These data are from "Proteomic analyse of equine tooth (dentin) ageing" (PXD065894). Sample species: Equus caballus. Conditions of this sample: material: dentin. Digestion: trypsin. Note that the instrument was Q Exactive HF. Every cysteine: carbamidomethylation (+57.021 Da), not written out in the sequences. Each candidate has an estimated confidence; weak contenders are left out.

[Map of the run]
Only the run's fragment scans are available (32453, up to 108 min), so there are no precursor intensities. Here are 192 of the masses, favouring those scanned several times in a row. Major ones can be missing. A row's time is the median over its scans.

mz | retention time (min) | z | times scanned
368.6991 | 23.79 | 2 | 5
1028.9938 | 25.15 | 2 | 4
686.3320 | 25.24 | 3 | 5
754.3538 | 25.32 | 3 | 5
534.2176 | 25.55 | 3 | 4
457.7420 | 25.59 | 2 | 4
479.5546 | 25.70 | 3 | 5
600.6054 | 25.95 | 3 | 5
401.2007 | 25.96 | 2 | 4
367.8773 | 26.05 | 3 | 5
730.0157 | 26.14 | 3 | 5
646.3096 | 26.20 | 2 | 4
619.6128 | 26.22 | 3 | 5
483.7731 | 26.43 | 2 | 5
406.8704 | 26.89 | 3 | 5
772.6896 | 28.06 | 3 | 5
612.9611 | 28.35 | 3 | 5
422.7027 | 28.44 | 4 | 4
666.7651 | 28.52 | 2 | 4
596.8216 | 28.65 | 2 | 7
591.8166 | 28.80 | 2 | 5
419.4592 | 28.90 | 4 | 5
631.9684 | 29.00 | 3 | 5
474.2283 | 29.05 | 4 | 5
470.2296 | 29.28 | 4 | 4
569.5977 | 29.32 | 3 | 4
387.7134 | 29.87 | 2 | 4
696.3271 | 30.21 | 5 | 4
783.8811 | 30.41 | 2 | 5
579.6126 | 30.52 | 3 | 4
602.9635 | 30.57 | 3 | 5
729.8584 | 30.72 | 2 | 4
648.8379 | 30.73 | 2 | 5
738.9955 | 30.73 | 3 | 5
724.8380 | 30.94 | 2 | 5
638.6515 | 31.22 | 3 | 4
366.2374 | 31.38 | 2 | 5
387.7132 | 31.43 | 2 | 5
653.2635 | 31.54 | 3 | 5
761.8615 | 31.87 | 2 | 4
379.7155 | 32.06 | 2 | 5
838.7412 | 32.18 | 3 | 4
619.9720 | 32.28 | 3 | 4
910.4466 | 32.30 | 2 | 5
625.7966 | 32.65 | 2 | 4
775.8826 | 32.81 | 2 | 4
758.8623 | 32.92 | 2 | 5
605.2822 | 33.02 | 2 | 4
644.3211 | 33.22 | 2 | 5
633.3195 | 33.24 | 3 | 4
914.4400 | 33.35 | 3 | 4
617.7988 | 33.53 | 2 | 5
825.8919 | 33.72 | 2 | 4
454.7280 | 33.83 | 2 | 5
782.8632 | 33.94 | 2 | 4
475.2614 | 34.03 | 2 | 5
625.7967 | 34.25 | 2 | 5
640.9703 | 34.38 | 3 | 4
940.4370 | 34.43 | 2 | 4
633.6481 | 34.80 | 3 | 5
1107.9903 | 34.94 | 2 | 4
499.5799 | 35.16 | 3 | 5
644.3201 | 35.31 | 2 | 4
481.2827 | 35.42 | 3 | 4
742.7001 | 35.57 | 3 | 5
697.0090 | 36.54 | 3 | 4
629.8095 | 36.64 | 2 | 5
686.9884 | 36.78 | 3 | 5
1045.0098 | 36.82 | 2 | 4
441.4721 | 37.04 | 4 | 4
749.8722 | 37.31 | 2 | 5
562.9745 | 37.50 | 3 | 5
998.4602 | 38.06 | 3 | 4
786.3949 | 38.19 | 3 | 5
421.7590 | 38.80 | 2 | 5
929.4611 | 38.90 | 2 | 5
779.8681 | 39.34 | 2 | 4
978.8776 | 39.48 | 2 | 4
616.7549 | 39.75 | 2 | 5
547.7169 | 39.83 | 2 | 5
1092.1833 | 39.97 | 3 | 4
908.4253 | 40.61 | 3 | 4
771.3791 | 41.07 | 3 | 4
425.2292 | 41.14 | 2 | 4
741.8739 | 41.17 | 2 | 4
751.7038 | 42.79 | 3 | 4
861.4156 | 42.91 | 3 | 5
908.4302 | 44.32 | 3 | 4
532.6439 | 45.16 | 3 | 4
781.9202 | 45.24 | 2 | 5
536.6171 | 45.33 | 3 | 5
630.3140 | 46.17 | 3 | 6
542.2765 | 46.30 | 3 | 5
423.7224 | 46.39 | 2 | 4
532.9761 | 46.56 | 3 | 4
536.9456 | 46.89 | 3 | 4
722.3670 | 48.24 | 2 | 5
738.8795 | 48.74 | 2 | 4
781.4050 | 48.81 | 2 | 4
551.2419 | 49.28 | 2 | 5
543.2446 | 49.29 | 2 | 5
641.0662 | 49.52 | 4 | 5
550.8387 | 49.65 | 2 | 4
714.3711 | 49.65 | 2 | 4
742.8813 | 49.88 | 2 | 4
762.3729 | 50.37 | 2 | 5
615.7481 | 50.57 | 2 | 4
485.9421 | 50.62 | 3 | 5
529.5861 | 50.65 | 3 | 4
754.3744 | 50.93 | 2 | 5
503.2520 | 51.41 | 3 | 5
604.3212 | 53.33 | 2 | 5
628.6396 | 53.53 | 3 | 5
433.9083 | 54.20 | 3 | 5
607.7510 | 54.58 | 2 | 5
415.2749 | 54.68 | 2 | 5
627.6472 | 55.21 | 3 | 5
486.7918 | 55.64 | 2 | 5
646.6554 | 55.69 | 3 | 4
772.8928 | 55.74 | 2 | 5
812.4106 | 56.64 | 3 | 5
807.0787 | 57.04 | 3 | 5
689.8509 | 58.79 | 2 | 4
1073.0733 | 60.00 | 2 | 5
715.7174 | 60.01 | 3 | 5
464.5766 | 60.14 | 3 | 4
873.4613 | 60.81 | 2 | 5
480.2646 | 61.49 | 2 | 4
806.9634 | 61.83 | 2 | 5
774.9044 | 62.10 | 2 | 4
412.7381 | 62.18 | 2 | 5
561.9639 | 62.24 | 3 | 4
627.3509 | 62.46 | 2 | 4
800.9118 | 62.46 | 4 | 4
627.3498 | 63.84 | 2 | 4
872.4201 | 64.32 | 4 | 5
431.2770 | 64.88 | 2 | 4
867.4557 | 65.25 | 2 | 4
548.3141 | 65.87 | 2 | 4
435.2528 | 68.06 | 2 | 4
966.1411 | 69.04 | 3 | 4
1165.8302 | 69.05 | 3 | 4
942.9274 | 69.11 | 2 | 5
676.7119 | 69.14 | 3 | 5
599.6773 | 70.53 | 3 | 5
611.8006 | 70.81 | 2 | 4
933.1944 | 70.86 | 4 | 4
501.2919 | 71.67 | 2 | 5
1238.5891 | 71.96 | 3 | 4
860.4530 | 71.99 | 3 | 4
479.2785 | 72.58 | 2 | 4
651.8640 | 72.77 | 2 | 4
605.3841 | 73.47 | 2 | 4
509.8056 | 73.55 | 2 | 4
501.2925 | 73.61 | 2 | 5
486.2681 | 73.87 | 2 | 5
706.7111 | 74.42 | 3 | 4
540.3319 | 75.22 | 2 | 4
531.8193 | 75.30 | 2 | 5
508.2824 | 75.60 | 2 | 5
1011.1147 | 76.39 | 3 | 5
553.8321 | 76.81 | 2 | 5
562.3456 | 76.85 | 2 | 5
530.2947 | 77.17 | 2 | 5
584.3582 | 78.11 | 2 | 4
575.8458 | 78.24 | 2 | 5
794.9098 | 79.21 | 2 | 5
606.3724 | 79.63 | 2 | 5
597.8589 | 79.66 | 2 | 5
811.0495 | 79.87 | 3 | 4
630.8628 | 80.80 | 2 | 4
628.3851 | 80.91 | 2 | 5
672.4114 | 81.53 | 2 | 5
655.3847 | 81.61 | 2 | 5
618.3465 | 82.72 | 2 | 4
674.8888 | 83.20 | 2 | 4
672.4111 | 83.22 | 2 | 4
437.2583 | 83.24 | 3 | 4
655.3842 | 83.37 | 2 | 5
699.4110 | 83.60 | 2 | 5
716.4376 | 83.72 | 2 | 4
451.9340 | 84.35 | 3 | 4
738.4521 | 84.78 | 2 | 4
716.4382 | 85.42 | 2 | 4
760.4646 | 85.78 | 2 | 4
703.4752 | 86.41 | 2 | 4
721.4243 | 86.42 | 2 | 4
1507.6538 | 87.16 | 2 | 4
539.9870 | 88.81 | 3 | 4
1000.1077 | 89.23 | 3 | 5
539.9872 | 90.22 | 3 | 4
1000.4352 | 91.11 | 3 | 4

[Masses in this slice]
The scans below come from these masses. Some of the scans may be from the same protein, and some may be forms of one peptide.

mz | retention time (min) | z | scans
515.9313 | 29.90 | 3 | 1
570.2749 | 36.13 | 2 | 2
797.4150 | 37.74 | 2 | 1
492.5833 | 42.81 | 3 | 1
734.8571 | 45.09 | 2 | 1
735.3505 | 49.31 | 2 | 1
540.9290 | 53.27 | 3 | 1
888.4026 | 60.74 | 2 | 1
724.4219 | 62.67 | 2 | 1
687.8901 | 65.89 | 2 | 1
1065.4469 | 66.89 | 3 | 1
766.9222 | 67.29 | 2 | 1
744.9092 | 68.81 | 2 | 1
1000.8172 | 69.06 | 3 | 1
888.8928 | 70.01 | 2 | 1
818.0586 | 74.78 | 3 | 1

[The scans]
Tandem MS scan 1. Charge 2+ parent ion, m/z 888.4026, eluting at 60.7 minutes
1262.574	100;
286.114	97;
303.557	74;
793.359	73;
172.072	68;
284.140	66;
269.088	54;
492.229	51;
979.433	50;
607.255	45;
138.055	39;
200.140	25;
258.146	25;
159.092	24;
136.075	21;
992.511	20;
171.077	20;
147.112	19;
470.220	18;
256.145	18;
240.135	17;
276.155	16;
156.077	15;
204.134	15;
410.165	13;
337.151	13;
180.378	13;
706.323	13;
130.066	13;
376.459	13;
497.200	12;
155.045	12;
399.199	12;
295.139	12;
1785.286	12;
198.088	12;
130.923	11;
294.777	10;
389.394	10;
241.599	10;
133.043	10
Fragment annotation:
y1 +K 147.112
y2 +E 276.155
y4 +SE 492.229
y5 +D 607.255
y6 +V 706.323
y7 +S 793.359
y8 +W 979.433
y10 +PW 1262.574
b2 +NG 172.072
b3 +N 286.114
b4 +L 399.199
y2-H2O 258.146
b2-NH3 155.045
b3-NH3 269.088
b5-NH3 497.200
int(PW-CO) 256.145
int(PW) 284.140
int(PWW) 470.220
W immonium 159.092
Possible peptides:
#1 NGNLDPWWSVDSEEK 0.99
From: Phosphate regulating endopeptidase X-linked (PHEX, F6ZQA0)

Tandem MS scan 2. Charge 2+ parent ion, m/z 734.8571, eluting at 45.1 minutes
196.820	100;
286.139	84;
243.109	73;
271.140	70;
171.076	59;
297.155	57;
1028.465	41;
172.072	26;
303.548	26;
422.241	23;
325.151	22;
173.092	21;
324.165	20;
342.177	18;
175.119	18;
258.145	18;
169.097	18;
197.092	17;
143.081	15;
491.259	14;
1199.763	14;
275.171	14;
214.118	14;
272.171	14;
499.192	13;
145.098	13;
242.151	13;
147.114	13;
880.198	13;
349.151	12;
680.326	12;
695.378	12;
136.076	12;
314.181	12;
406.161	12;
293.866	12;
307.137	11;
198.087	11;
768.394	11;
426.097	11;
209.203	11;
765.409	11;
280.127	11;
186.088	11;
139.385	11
Fragment annotation:
y1 +K 147.114
y2 +Q 275.171
y3 +F 422.241
y5 +EE 680.326
y8 +SNF 1028.465
b2 +VN 214.118
b3 +G 271.140
b4 +A 342.177
y2-NH3 258.145
b2-NH3 197.092
b4-H2O 324.165
b4-NH3 325.151
a4 314.181
int(NGA) 243.109
int(SNF) 349.151
int(FEE) 406.161
Possible peptides:
#1 VNGAVSNFEEFQK 0.99
From: Phosphate regulating endopeptidase X-linked (PHEX, F6ZQA0)

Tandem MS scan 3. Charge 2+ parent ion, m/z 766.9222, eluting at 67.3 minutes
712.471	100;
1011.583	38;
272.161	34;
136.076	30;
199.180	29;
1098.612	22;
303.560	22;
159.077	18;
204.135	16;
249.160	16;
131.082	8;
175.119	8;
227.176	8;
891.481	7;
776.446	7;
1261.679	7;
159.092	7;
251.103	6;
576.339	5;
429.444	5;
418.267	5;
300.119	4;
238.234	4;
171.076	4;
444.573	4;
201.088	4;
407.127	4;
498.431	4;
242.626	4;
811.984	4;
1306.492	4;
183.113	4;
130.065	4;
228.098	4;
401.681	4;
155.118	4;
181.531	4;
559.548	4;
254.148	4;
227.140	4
Fragment annotation:
y1 +R 175.119
y6 712.471
y9 +PSD 1011.583
y10 +S 1098.612
y11 +Y 1261.679
b2 +SA 159.077
b3 +L 272.161
b3-H2O 254.148
a2 131.082
int(LL-CO) 199.180
int(LL) 227.176
int(YS) 251.103
int(PSD) 300.119
Y immonium 136.076
Possible peptides:
#1 SALYSPSDPLTLLR 0.90
From: Sulfhydryl oxidase (QSOX1, A0A9L0RP87)

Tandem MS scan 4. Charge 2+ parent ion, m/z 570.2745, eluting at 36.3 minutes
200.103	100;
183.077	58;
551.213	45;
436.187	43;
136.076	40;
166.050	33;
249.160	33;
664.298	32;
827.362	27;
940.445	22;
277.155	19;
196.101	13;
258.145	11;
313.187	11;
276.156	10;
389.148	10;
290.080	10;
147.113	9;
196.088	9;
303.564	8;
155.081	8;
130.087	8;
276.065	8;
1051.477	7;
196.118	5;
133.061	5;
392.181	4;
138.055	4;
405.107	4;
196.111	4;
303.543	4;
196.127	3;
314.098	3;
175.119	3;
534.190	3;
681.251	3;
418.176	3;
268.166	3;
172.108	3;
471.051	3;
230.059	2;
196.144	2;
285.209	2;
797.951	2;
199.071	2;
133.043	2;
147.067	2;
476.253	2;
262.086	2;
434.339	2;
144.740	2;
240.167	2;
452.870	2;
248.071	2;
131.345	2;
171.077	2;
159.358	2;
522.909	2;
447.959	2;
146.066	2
Fragment annotation:
y1 +K 147.113
y2 +E 276.156
y3 +C 436.187
y4 +D 551.213
y5 +I 664.298
y6 +Y 827.362
y7 +L 940.445
b2 +AQ 200.103
b3 +L 313.187
b4 +Y 476.253
y1-NH3 130.087
y2-H2O 258.145
y3-H2O 418.176
y4-NH3 534.190
y8-NH3 1051.477
b2-NH3 183.077
a2 172.108
int(DC-CO) 248.071
int(LY-CO) 249.160
int(CE-CO) 262.086
int(DC) 276.065
int(LY) 277.155
int(CE) 290.080
int(IDC) 389.148
int(YID) 392.181
int(DCE) 405.107
C(cam) immonium 133.043
Y immonium 136.076
Possible peptides:
#1 AQLYIDCEK 0.99
From: Thrombospondin-1 (THBS1, F6YR34)

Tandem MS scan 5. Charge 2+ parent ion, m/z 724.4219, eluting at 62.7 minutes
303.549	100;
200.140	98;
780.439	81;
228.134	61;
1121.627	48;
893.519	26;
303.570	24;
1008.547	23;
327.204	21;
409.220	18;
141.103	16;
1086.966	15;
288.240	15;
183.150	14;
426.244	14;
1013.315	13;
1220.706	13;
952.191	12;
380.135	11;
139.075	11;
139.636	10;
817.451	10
Fragment annotation:
y4 426.244
y8 780.439
y9 +L 893.519
y10 +D 1008.547
y11 +L 1121.627
y12 +V 1220.706
b2 +NI 228.134
b3 +V 327.204
y4-NH3 409.220
a2 200.140
Possible peptides:
#1 NIVLDLPSAVPGPR 0.90
From: Sulfhydryl oxidase (QSOX1, A0A9L0RP87)

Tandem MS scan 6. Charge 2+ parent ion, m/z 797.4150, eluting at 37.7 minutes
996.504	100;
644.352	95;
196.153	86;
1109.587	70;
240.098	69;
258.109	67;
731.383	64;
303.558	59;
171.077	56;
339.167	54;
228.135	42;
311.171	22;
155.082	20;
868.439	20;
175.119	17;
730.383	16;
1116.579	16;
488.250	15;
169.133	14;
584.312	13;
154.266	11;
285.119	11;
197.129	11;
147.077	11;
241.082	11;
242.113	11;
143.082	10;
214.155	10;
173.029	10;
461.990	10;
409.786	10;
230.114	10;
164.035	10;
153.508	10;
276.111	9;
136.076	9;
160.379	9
Fragment annotation:
y1 +R 175.119
y5 644.352
y6 +S 731.383
y7 +H 868.439
y9 +GA 996.504
y10 +I 1109.587
b2 +EQ 258.109
b2-H2O 240.098
b2-NH3 241.082
b3-H2O 339.167
a2 230.114
int(QV) 228.135
Possible peptides:
#1 EQVQIGAHSPPQFR 0.99
From: Phosphate regulating endopeptidase X-linked (PHEX, F6ZQA0)

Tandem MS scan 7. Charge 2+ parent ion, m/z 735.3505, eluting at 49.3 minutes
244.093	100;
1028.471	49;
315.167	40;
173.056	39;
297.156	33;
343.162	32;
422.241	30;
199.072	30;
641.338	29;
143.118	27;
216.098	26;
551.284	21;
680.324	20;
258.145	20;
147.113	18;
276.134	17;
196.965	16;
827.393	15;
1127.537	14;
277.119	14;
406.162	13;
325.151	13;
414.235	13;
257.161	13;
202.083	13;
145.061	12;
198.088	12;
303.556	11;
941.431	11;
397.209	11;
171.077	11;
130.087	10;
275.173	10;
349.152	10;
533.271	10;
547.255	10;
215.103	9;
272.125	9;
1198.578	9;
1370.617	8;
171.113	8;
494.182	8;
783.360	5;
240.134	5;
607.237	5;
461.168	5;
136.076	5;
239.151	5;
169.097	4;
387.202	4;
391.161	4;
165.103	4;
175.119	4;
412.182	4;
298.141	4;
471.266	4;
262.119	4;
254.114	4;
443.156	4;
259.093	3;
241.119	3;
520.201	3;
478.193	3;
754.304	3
Relative to scan 2, the neutral mass is about 0.99 Da heavier. Shared peaks include that scan's y1, y2, y3, y5 and y8. Shifted by that mass: that scan's b2 to 215.103, b3 to 272.125, b4 to 343.162.
Fragment annotation:
y1 +K 147.113
y2 +Q 275.173
y3 +F 422.241
y4 +E 551.284
y5 +E 680.324
y6 +F 827.393
y7 +N 941.431
y8 +S 1028.471
y9 +V 1127.537
y10 +A 1198.578
y12 +N(+0.98)G 1370.617
b2 +VN(+0.98) 215.103
b3 +G 272.125
b4 +A 343.162
y1-NH3 130.087
y2-H2O 257.161
y2-NH3 258.145
y4-H2O 533.271
b3-H2O 254.114
b4-H2O 325.151
a4 315.167
int(N(+0.98)GA) 244.093
int(SNF) 349.152
int(NFE) 391.161
int(FEE) 406.162
int(SNFE) 478.193
int(NFEE) 520.201
Possible peptides:
#1 VN(+0.98)GAVSNFEEFQK 0.99
From: Phosphate regulating endopeptidase X-linked (PHEX, F6ZQA0)

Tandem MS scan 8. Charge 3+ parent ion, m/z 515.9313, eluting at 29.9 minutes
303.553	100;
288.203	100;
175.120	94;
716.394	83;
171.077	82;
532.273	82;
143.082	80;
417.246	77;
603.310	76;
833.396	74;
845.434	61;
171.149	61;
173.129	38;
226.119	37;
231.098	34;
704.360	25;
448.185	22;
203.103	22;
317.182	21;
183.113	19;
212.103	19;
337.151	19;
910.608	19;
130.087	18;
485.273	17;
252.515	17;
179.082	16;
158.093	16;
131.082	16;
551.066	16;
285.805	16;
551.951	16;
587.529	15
Fragment annotation:
y1 +R 175.120
y2 +L 288.203
y3 +E 417.246
y4 +N(+0.98) 532.273
y5 +A 603.310
y6 +L 716.394
y7 +E 845.434
y1-NH3 158.093
b2-H2O 183.113
a2 173.129
int(TE-CO) 203.103
int(TE) 231.098
int(NKEL) 485.273
Possible peptides:
#1 VTEENKELAN(+0.98)ELR 0.99
From: Thrombospondin-1 (THBS1, F6YR34)

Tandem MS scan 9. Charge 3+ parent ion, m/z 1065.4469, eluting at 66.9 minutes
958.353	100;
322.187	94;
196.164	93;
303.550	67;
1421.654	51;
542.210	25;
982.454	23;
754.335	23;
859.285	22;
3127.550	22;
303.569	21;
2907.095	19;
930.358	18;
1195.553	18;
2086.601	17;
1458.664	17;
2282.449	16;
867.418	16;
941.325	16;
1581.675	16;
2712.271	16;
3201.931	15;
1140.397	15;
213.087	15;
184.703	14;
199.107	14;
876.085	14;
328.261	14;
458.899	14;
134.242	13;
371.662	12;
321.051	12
Fragment annotation:
y2 +FR 322.187
y6 754.335
y7 +I 867.418
y8 +D 982.454
y10 +NV 1195.553
y12 +PE 1421.654
y13 +C 1581.675
b7 859.285
b8 +V 958.353
b8-NH3 941.325
a8 930.358
int(PD) 213.087
int(PDVDD) 542.210
Possible peptides:
#1 DDFDHDNVPDVDDICPENVDISETDFR via the M+1 peak 0.90
From: Thrombospondin-1 (THBS1, F6YR34)

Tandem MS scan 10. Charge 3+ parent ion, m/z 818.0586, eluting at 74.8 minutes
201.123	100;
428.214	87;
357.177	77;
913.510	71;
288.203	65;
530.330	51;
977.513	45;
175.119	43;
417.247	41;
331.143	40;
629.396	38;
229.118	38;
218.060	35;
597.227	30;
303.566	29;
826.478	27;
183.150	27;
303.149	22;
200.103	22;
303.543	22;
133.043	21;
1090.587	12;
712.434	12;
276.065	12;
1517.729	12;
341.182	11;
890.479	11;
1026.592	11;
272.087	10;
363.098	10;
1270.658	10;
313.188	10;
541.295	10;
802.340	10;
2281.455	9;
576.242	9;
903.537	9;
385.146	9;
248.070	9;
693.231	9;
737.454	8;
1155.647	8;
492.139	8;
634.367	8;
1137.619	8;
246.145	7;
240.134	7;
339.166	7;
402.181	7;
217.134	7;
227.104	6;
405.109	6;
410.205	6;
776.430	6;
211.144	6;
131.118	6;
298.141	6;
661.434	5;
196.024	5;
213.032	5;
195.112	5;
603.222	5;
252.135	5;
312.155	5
Fragment annotation:
y1 +R 175.119
y2 +L 288.203
y3 +E 417.247
y4 +L 530.330
y5 +V 629.396
y6 +M(+15.99) 776.430
y7 +N 890.479
y8 +S 977.513
y9 +L 1090.587
b2 +DL 229.118
b3 +Q 357.177
b4 +A 428.214
b5 +I 541.295
y6-CH4SO 712.434
y7-CH4SO 826.478
y8-CH4SO 913.510
y9-CH4SO 1026.592
y11-CH4SO 1270.658
y13-CH4SO 1517.729
b3-H2O 339.166
b4-H2O 410.205
a2 201.123
int(QA) 200.103
int(CG) 218.060
int(SC) 248.070
int(CD) 276.065
int(LQA) 313.188
int(ICG) 331.143
int(SCD) 363.098
int(AICG) 402.181
int(CDE) 405.109
int(SCDE) 492.139
C(cam) immonium 133.043
Possible peptides:
#1 DLQAICGISCDELSNM(+15.99)VLELR 0.99
From: Thrombospondin-1 (THBS1, F6YR34)

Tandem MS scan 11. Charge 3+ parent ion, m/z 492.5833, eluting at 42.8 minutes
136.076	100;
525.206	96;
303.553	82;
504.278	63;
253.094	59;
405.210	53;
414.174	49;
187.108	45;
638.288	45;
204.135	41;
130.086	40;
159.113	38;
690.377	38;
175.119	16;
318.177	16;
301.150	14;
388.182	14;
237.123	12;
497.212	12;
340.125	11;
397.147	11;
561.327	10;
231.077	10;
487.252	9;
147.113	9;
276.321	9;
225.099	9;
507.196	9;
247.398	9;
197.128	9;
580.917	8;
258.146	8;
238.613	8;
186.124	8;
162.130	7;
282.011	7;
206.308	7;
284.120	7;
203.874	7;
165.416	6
Fragment annotation:
y1 +K 147.113
y2 +G 204.135
y3 +N 318.177
y4 +S 405.210
y5 +V 504.278
y7 +SV 690.377
b2 +DH 253.094
b3 +S 340.125
b4 +G 397.147
b5 +Q 525.206
b6 +I 638.288
y1-NH3 130.086
y2-H2O 186.124
y2-NH3 187.108
y3-NH3 301.150
y4-NH3 388.182
y5-NH3 487.252
b5-H2O 507.196
a2 225.099
a5 497.212
Possible peptides:
#1 DHSGQIFSVVSNGK via the M+1 peak 0.99
From: Thrombospondin-1 (THBS1, F6YR34)

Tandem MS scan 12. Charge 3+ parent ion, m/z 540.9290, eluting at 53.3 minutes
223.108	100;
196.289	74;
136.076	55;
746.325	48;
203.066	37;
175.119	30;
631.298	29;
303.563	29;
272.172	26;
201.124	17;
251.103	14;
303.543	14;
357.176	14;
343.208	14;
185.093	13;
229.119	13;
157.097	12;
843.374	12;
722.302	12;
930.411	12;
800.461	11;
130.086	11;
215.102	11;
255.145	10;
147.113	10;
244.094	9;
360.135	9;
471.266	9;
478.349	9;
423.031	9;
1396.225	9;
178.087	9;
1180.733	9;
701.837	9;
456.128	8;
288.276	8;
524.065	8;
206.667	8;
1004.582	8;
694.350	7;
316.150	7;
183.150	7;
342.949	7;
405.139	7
Fragment annotation:
y1 +R 175.119
y2 +P 272.172
y3 +A 343.208
y4 +Q 471.266
y5 +C 631.298
y5^2 316.150
y6 +D 746.325
y7 +P 843.374
y8 +S 930.411
b2 +SY 251.103
y2-NH3 255.145
a2 223.108
int(SP-CO) 157.097
int(SP) 185.093
int(IS) 201.124
int(VD) 215.102
int(DL) 229.119
int(CQA) 360.135
Y immonium 136.076
Possible peptides:
#1 SYVDLISPDCQAPR 0.99
From: Transcobalamin-2 (TCN2, A0A9L0TR27)

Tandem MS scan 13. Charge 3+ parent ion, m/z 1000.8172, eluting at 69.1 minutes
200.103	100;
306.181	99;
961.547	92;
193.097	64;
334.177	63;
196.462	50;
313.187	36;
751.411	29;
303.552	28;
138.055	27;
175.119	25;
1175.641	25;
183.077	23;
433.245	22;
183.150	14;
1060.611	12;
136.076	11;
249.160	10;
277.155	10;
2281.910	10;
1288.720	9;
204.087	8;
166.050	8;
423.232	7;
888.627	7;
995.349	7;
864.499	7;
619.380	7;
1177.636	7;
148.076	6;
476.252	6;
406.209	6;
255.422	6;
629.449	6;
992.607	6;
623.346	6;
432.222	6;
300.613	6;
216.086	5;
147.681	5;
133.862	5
Relative to scan 4, the neutral mass is about 1860.90 Da heavier. The peaks in common include that scan's b2, b3 and b4.
Fragment annotation:
y1 +R 175.119
y3 +FT 423.232
y5 +SI 623.346
y6 +Q 751.411
y7 +I 864.499
y8 +P 961.547
y9 +V 1060.611
y10 +D 1175.641
y11 +L 1288.720
b2 +AQ 200.103
b3 +L 313.187
b4 +Y 476.252
y3-NH3 406.209
b2-NH3 183.077
int(LY-CO) 249.160
int(LY) 277.155
Y immonium 136.076
Possible peptides:
#1 AQLYIDCEKM(+15.99)EN(+0.98)AELDVPIQSIFTR 0.85
From: Thrombospondin-1 (THBS1, F6YR34)

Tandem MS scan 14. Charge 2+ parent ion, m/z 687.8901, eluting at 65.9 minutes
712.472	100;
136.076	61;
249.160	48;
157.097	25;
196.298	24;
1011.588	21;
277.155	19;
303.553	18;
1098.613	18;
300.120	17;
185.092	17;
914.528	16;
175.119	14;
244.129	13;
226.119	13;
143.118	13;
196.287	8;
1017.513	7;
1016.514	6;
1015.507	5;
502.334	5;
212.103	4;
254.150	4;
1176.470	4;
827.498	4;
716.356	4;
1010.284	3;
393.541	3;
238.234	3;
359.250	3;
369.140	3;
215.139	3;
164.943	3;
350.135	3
Compared with scan 3, the neutral mass is about 158.06 Da lighter. Recurring here: scan 3's y1, y6, y9 and y10.
Fragment annotation:
y1 +R 175.119
y4 +TLL 502.334
y6 +PL 712.472
y7 +D 827.498
y8 +S 914.528
y9 +P 1011.588
y10 +S 1098.613
b2 +LY 277.155
a2 249.160
int(SP-CO) 157.097
int(SP) 185.092
int(LT) 215.139
int(PSD) 300.120
Y immonium 136.076
Possible peptides:
#1 LYSPSDPLTLLR 0.99
From: Sulfhydryl oxidase (QSOX1, A0A9L0RP87)

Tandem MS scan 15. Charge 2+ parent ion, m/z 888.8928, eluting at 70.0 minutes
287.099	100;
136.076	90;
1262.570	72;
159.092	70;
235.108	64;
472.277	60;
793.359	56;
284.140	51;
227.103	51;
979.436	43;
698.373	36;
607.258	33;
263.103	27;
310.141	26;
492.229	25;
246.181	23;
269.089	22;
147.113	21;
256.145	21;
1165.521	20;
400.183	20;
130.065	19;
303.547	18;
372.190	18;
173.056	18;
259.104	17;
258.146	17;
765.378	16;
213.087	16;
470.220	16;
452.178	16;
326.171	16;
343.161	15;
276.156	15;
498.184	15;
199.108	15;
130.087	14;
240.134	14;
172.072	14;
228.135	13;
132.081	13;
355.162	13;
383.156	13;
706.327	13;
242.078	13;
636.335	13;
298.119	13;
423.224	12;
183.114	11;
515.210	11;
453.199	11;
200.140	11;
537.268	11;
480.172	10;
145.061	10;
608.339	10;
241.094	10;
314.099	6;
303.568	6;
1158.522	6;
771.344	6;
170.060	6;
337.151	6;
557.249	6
Compared with scan 1, the neutral mass is about 0.98 Da heavier. The peaks in common include scan 1's y1, y2, y4, y5, y6, y7, y8 and y10. Moved by the same mass: that scan's b2 to 173.056, b3 to 287.099, b4 to 400.183.
Fragment annotation:
y1 +K 147.113
y2 +E 276.156
y4 +SE 492.229
y5 +D 607.258
y6 +V 706.327
y7 +S 793.359
y8 +W 979.436
y9 +W 1165.521
y10 +P 1262.570
b2 +N(+0.98)G 173.056
b3 +N 287.099
b4 +L 400.183
b5 +D 515.210
y1-NH3 130.087
y2-H2O 258.146
b3-H2O 269.089
b4-NH3 383.156
b5-NH3 498.184
a2 145.061
a3 259.104
a4 372.190
int(GN) 172.072
int(NL-CO) 200.140
int(DP) 213.087
int(NL) 228.135
int(PW-CO) 256.145
int(PW) 284.140
int(LDP) 326.171
int(NLD) 343.161
int(PWW) 470.220
int(PWWS) 557.249
int(PWWSVD) 771.344
W immonium 159.092
Possible peptides:
#1 N(+0.98)GNLDPWWSVDSEEK 0.55
#2 NGN(+0.98)LDPWWSVDSEEK 0.40
From: Phosphate regulating endopeptidase X-linked (PHEX, F6ZQA0)

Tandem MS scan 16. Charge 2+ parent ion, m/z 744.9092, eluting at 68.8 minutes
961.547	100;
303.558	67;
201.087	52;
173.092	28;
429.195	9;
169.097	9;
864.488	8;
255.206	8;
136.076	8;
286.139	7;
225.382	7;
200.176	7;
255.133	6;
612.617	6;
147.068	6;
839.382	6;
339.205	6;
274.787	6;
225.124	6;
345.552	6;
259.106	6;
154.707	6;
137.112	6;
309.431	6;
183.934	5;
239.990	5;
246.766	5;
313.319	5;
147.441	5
Fragment annotation:
y7 864.488
y8 +P 961.547
b2 +AE 201.087
b4 +LD 429.195
a2 173.092
int(PIQ) 339.205
Possible peptides:
#1 AELDVPIQSIFTR 0.80
From: Thrombospondin-1 (THBS1, F6YR34), if the peptide is right

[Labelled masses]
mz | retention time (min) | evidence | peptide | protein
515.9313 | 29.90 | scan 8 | VTEENKELAN(+0.98)ELR | THBS1
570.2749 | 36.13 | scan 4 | AQLYIDCEK | THBS1
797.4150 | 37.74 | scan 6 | EQVQIGAHSPPQFR | PHEX
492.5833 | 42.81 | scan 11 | DHSGQIFSVVSNGK via the M+1 peak | THBS1
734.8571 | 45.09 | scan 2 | VNGAVSNFEEFQK | PHEX
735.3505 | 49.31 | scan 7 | VN(+0.98)GAVSNFEEFQK | PHEX
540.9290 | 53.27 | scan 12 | SYVDLISPDCQAPR | TCN2
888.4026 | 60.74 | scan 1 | NGNLDPWWSVDSEEK | PHEX
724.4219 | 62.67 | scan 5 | NIVLDLPSAVPGPR | QSOX1
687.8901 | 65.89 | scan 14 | LYSPSDPLTLLR | QSOX1
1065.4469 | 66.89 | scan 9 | DDFDHDNVPDVDDICPENVDISETDFR via the M+1 peak | THBS1
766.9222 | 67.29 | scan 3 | SALYSPSDPLTLLR | QSOX1
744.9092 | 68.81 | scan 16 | AELDVPIQSIFTR (uncertain) | THBS1, if the peptide is right
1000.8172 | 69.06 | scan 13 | AQLYIDCEKM(+15.99)EN(+0.98)AELDVPIQSIFTR | THBS1
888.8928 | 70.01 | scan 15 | N(+0.98)GNLDPWWSVDSEEK (site uncertain) | PHEX
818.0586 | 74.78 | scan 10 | DLQAICGISCDELSNM(+15.99)VLELR | THBS1

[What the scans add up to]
- Scans 1, 2, 6, 7 and 15: 3 peptides of Phosphate regulating endopeptidase X-linked (PHEX, F6ZQA0). These scans cover residues 596-610 and 703-729 of its 749 residues.
- Scans 3, 5 and 14: 3 peptides of Sulfhydryl oxidase (QSOX1, A0A9L0RP87). These scans cover residues 32-45 and 497-510 of its 711 residues.
- Scans 4, 8, 9, 10, 11 and 13: 6 peptides of Thrombospondin-1 (THBS1, F6YR34). These scans cover residues 97-110, 151-175, 251-271, 287-299 and 918-944 of its 1156 residues. Scan 16 may belong here too.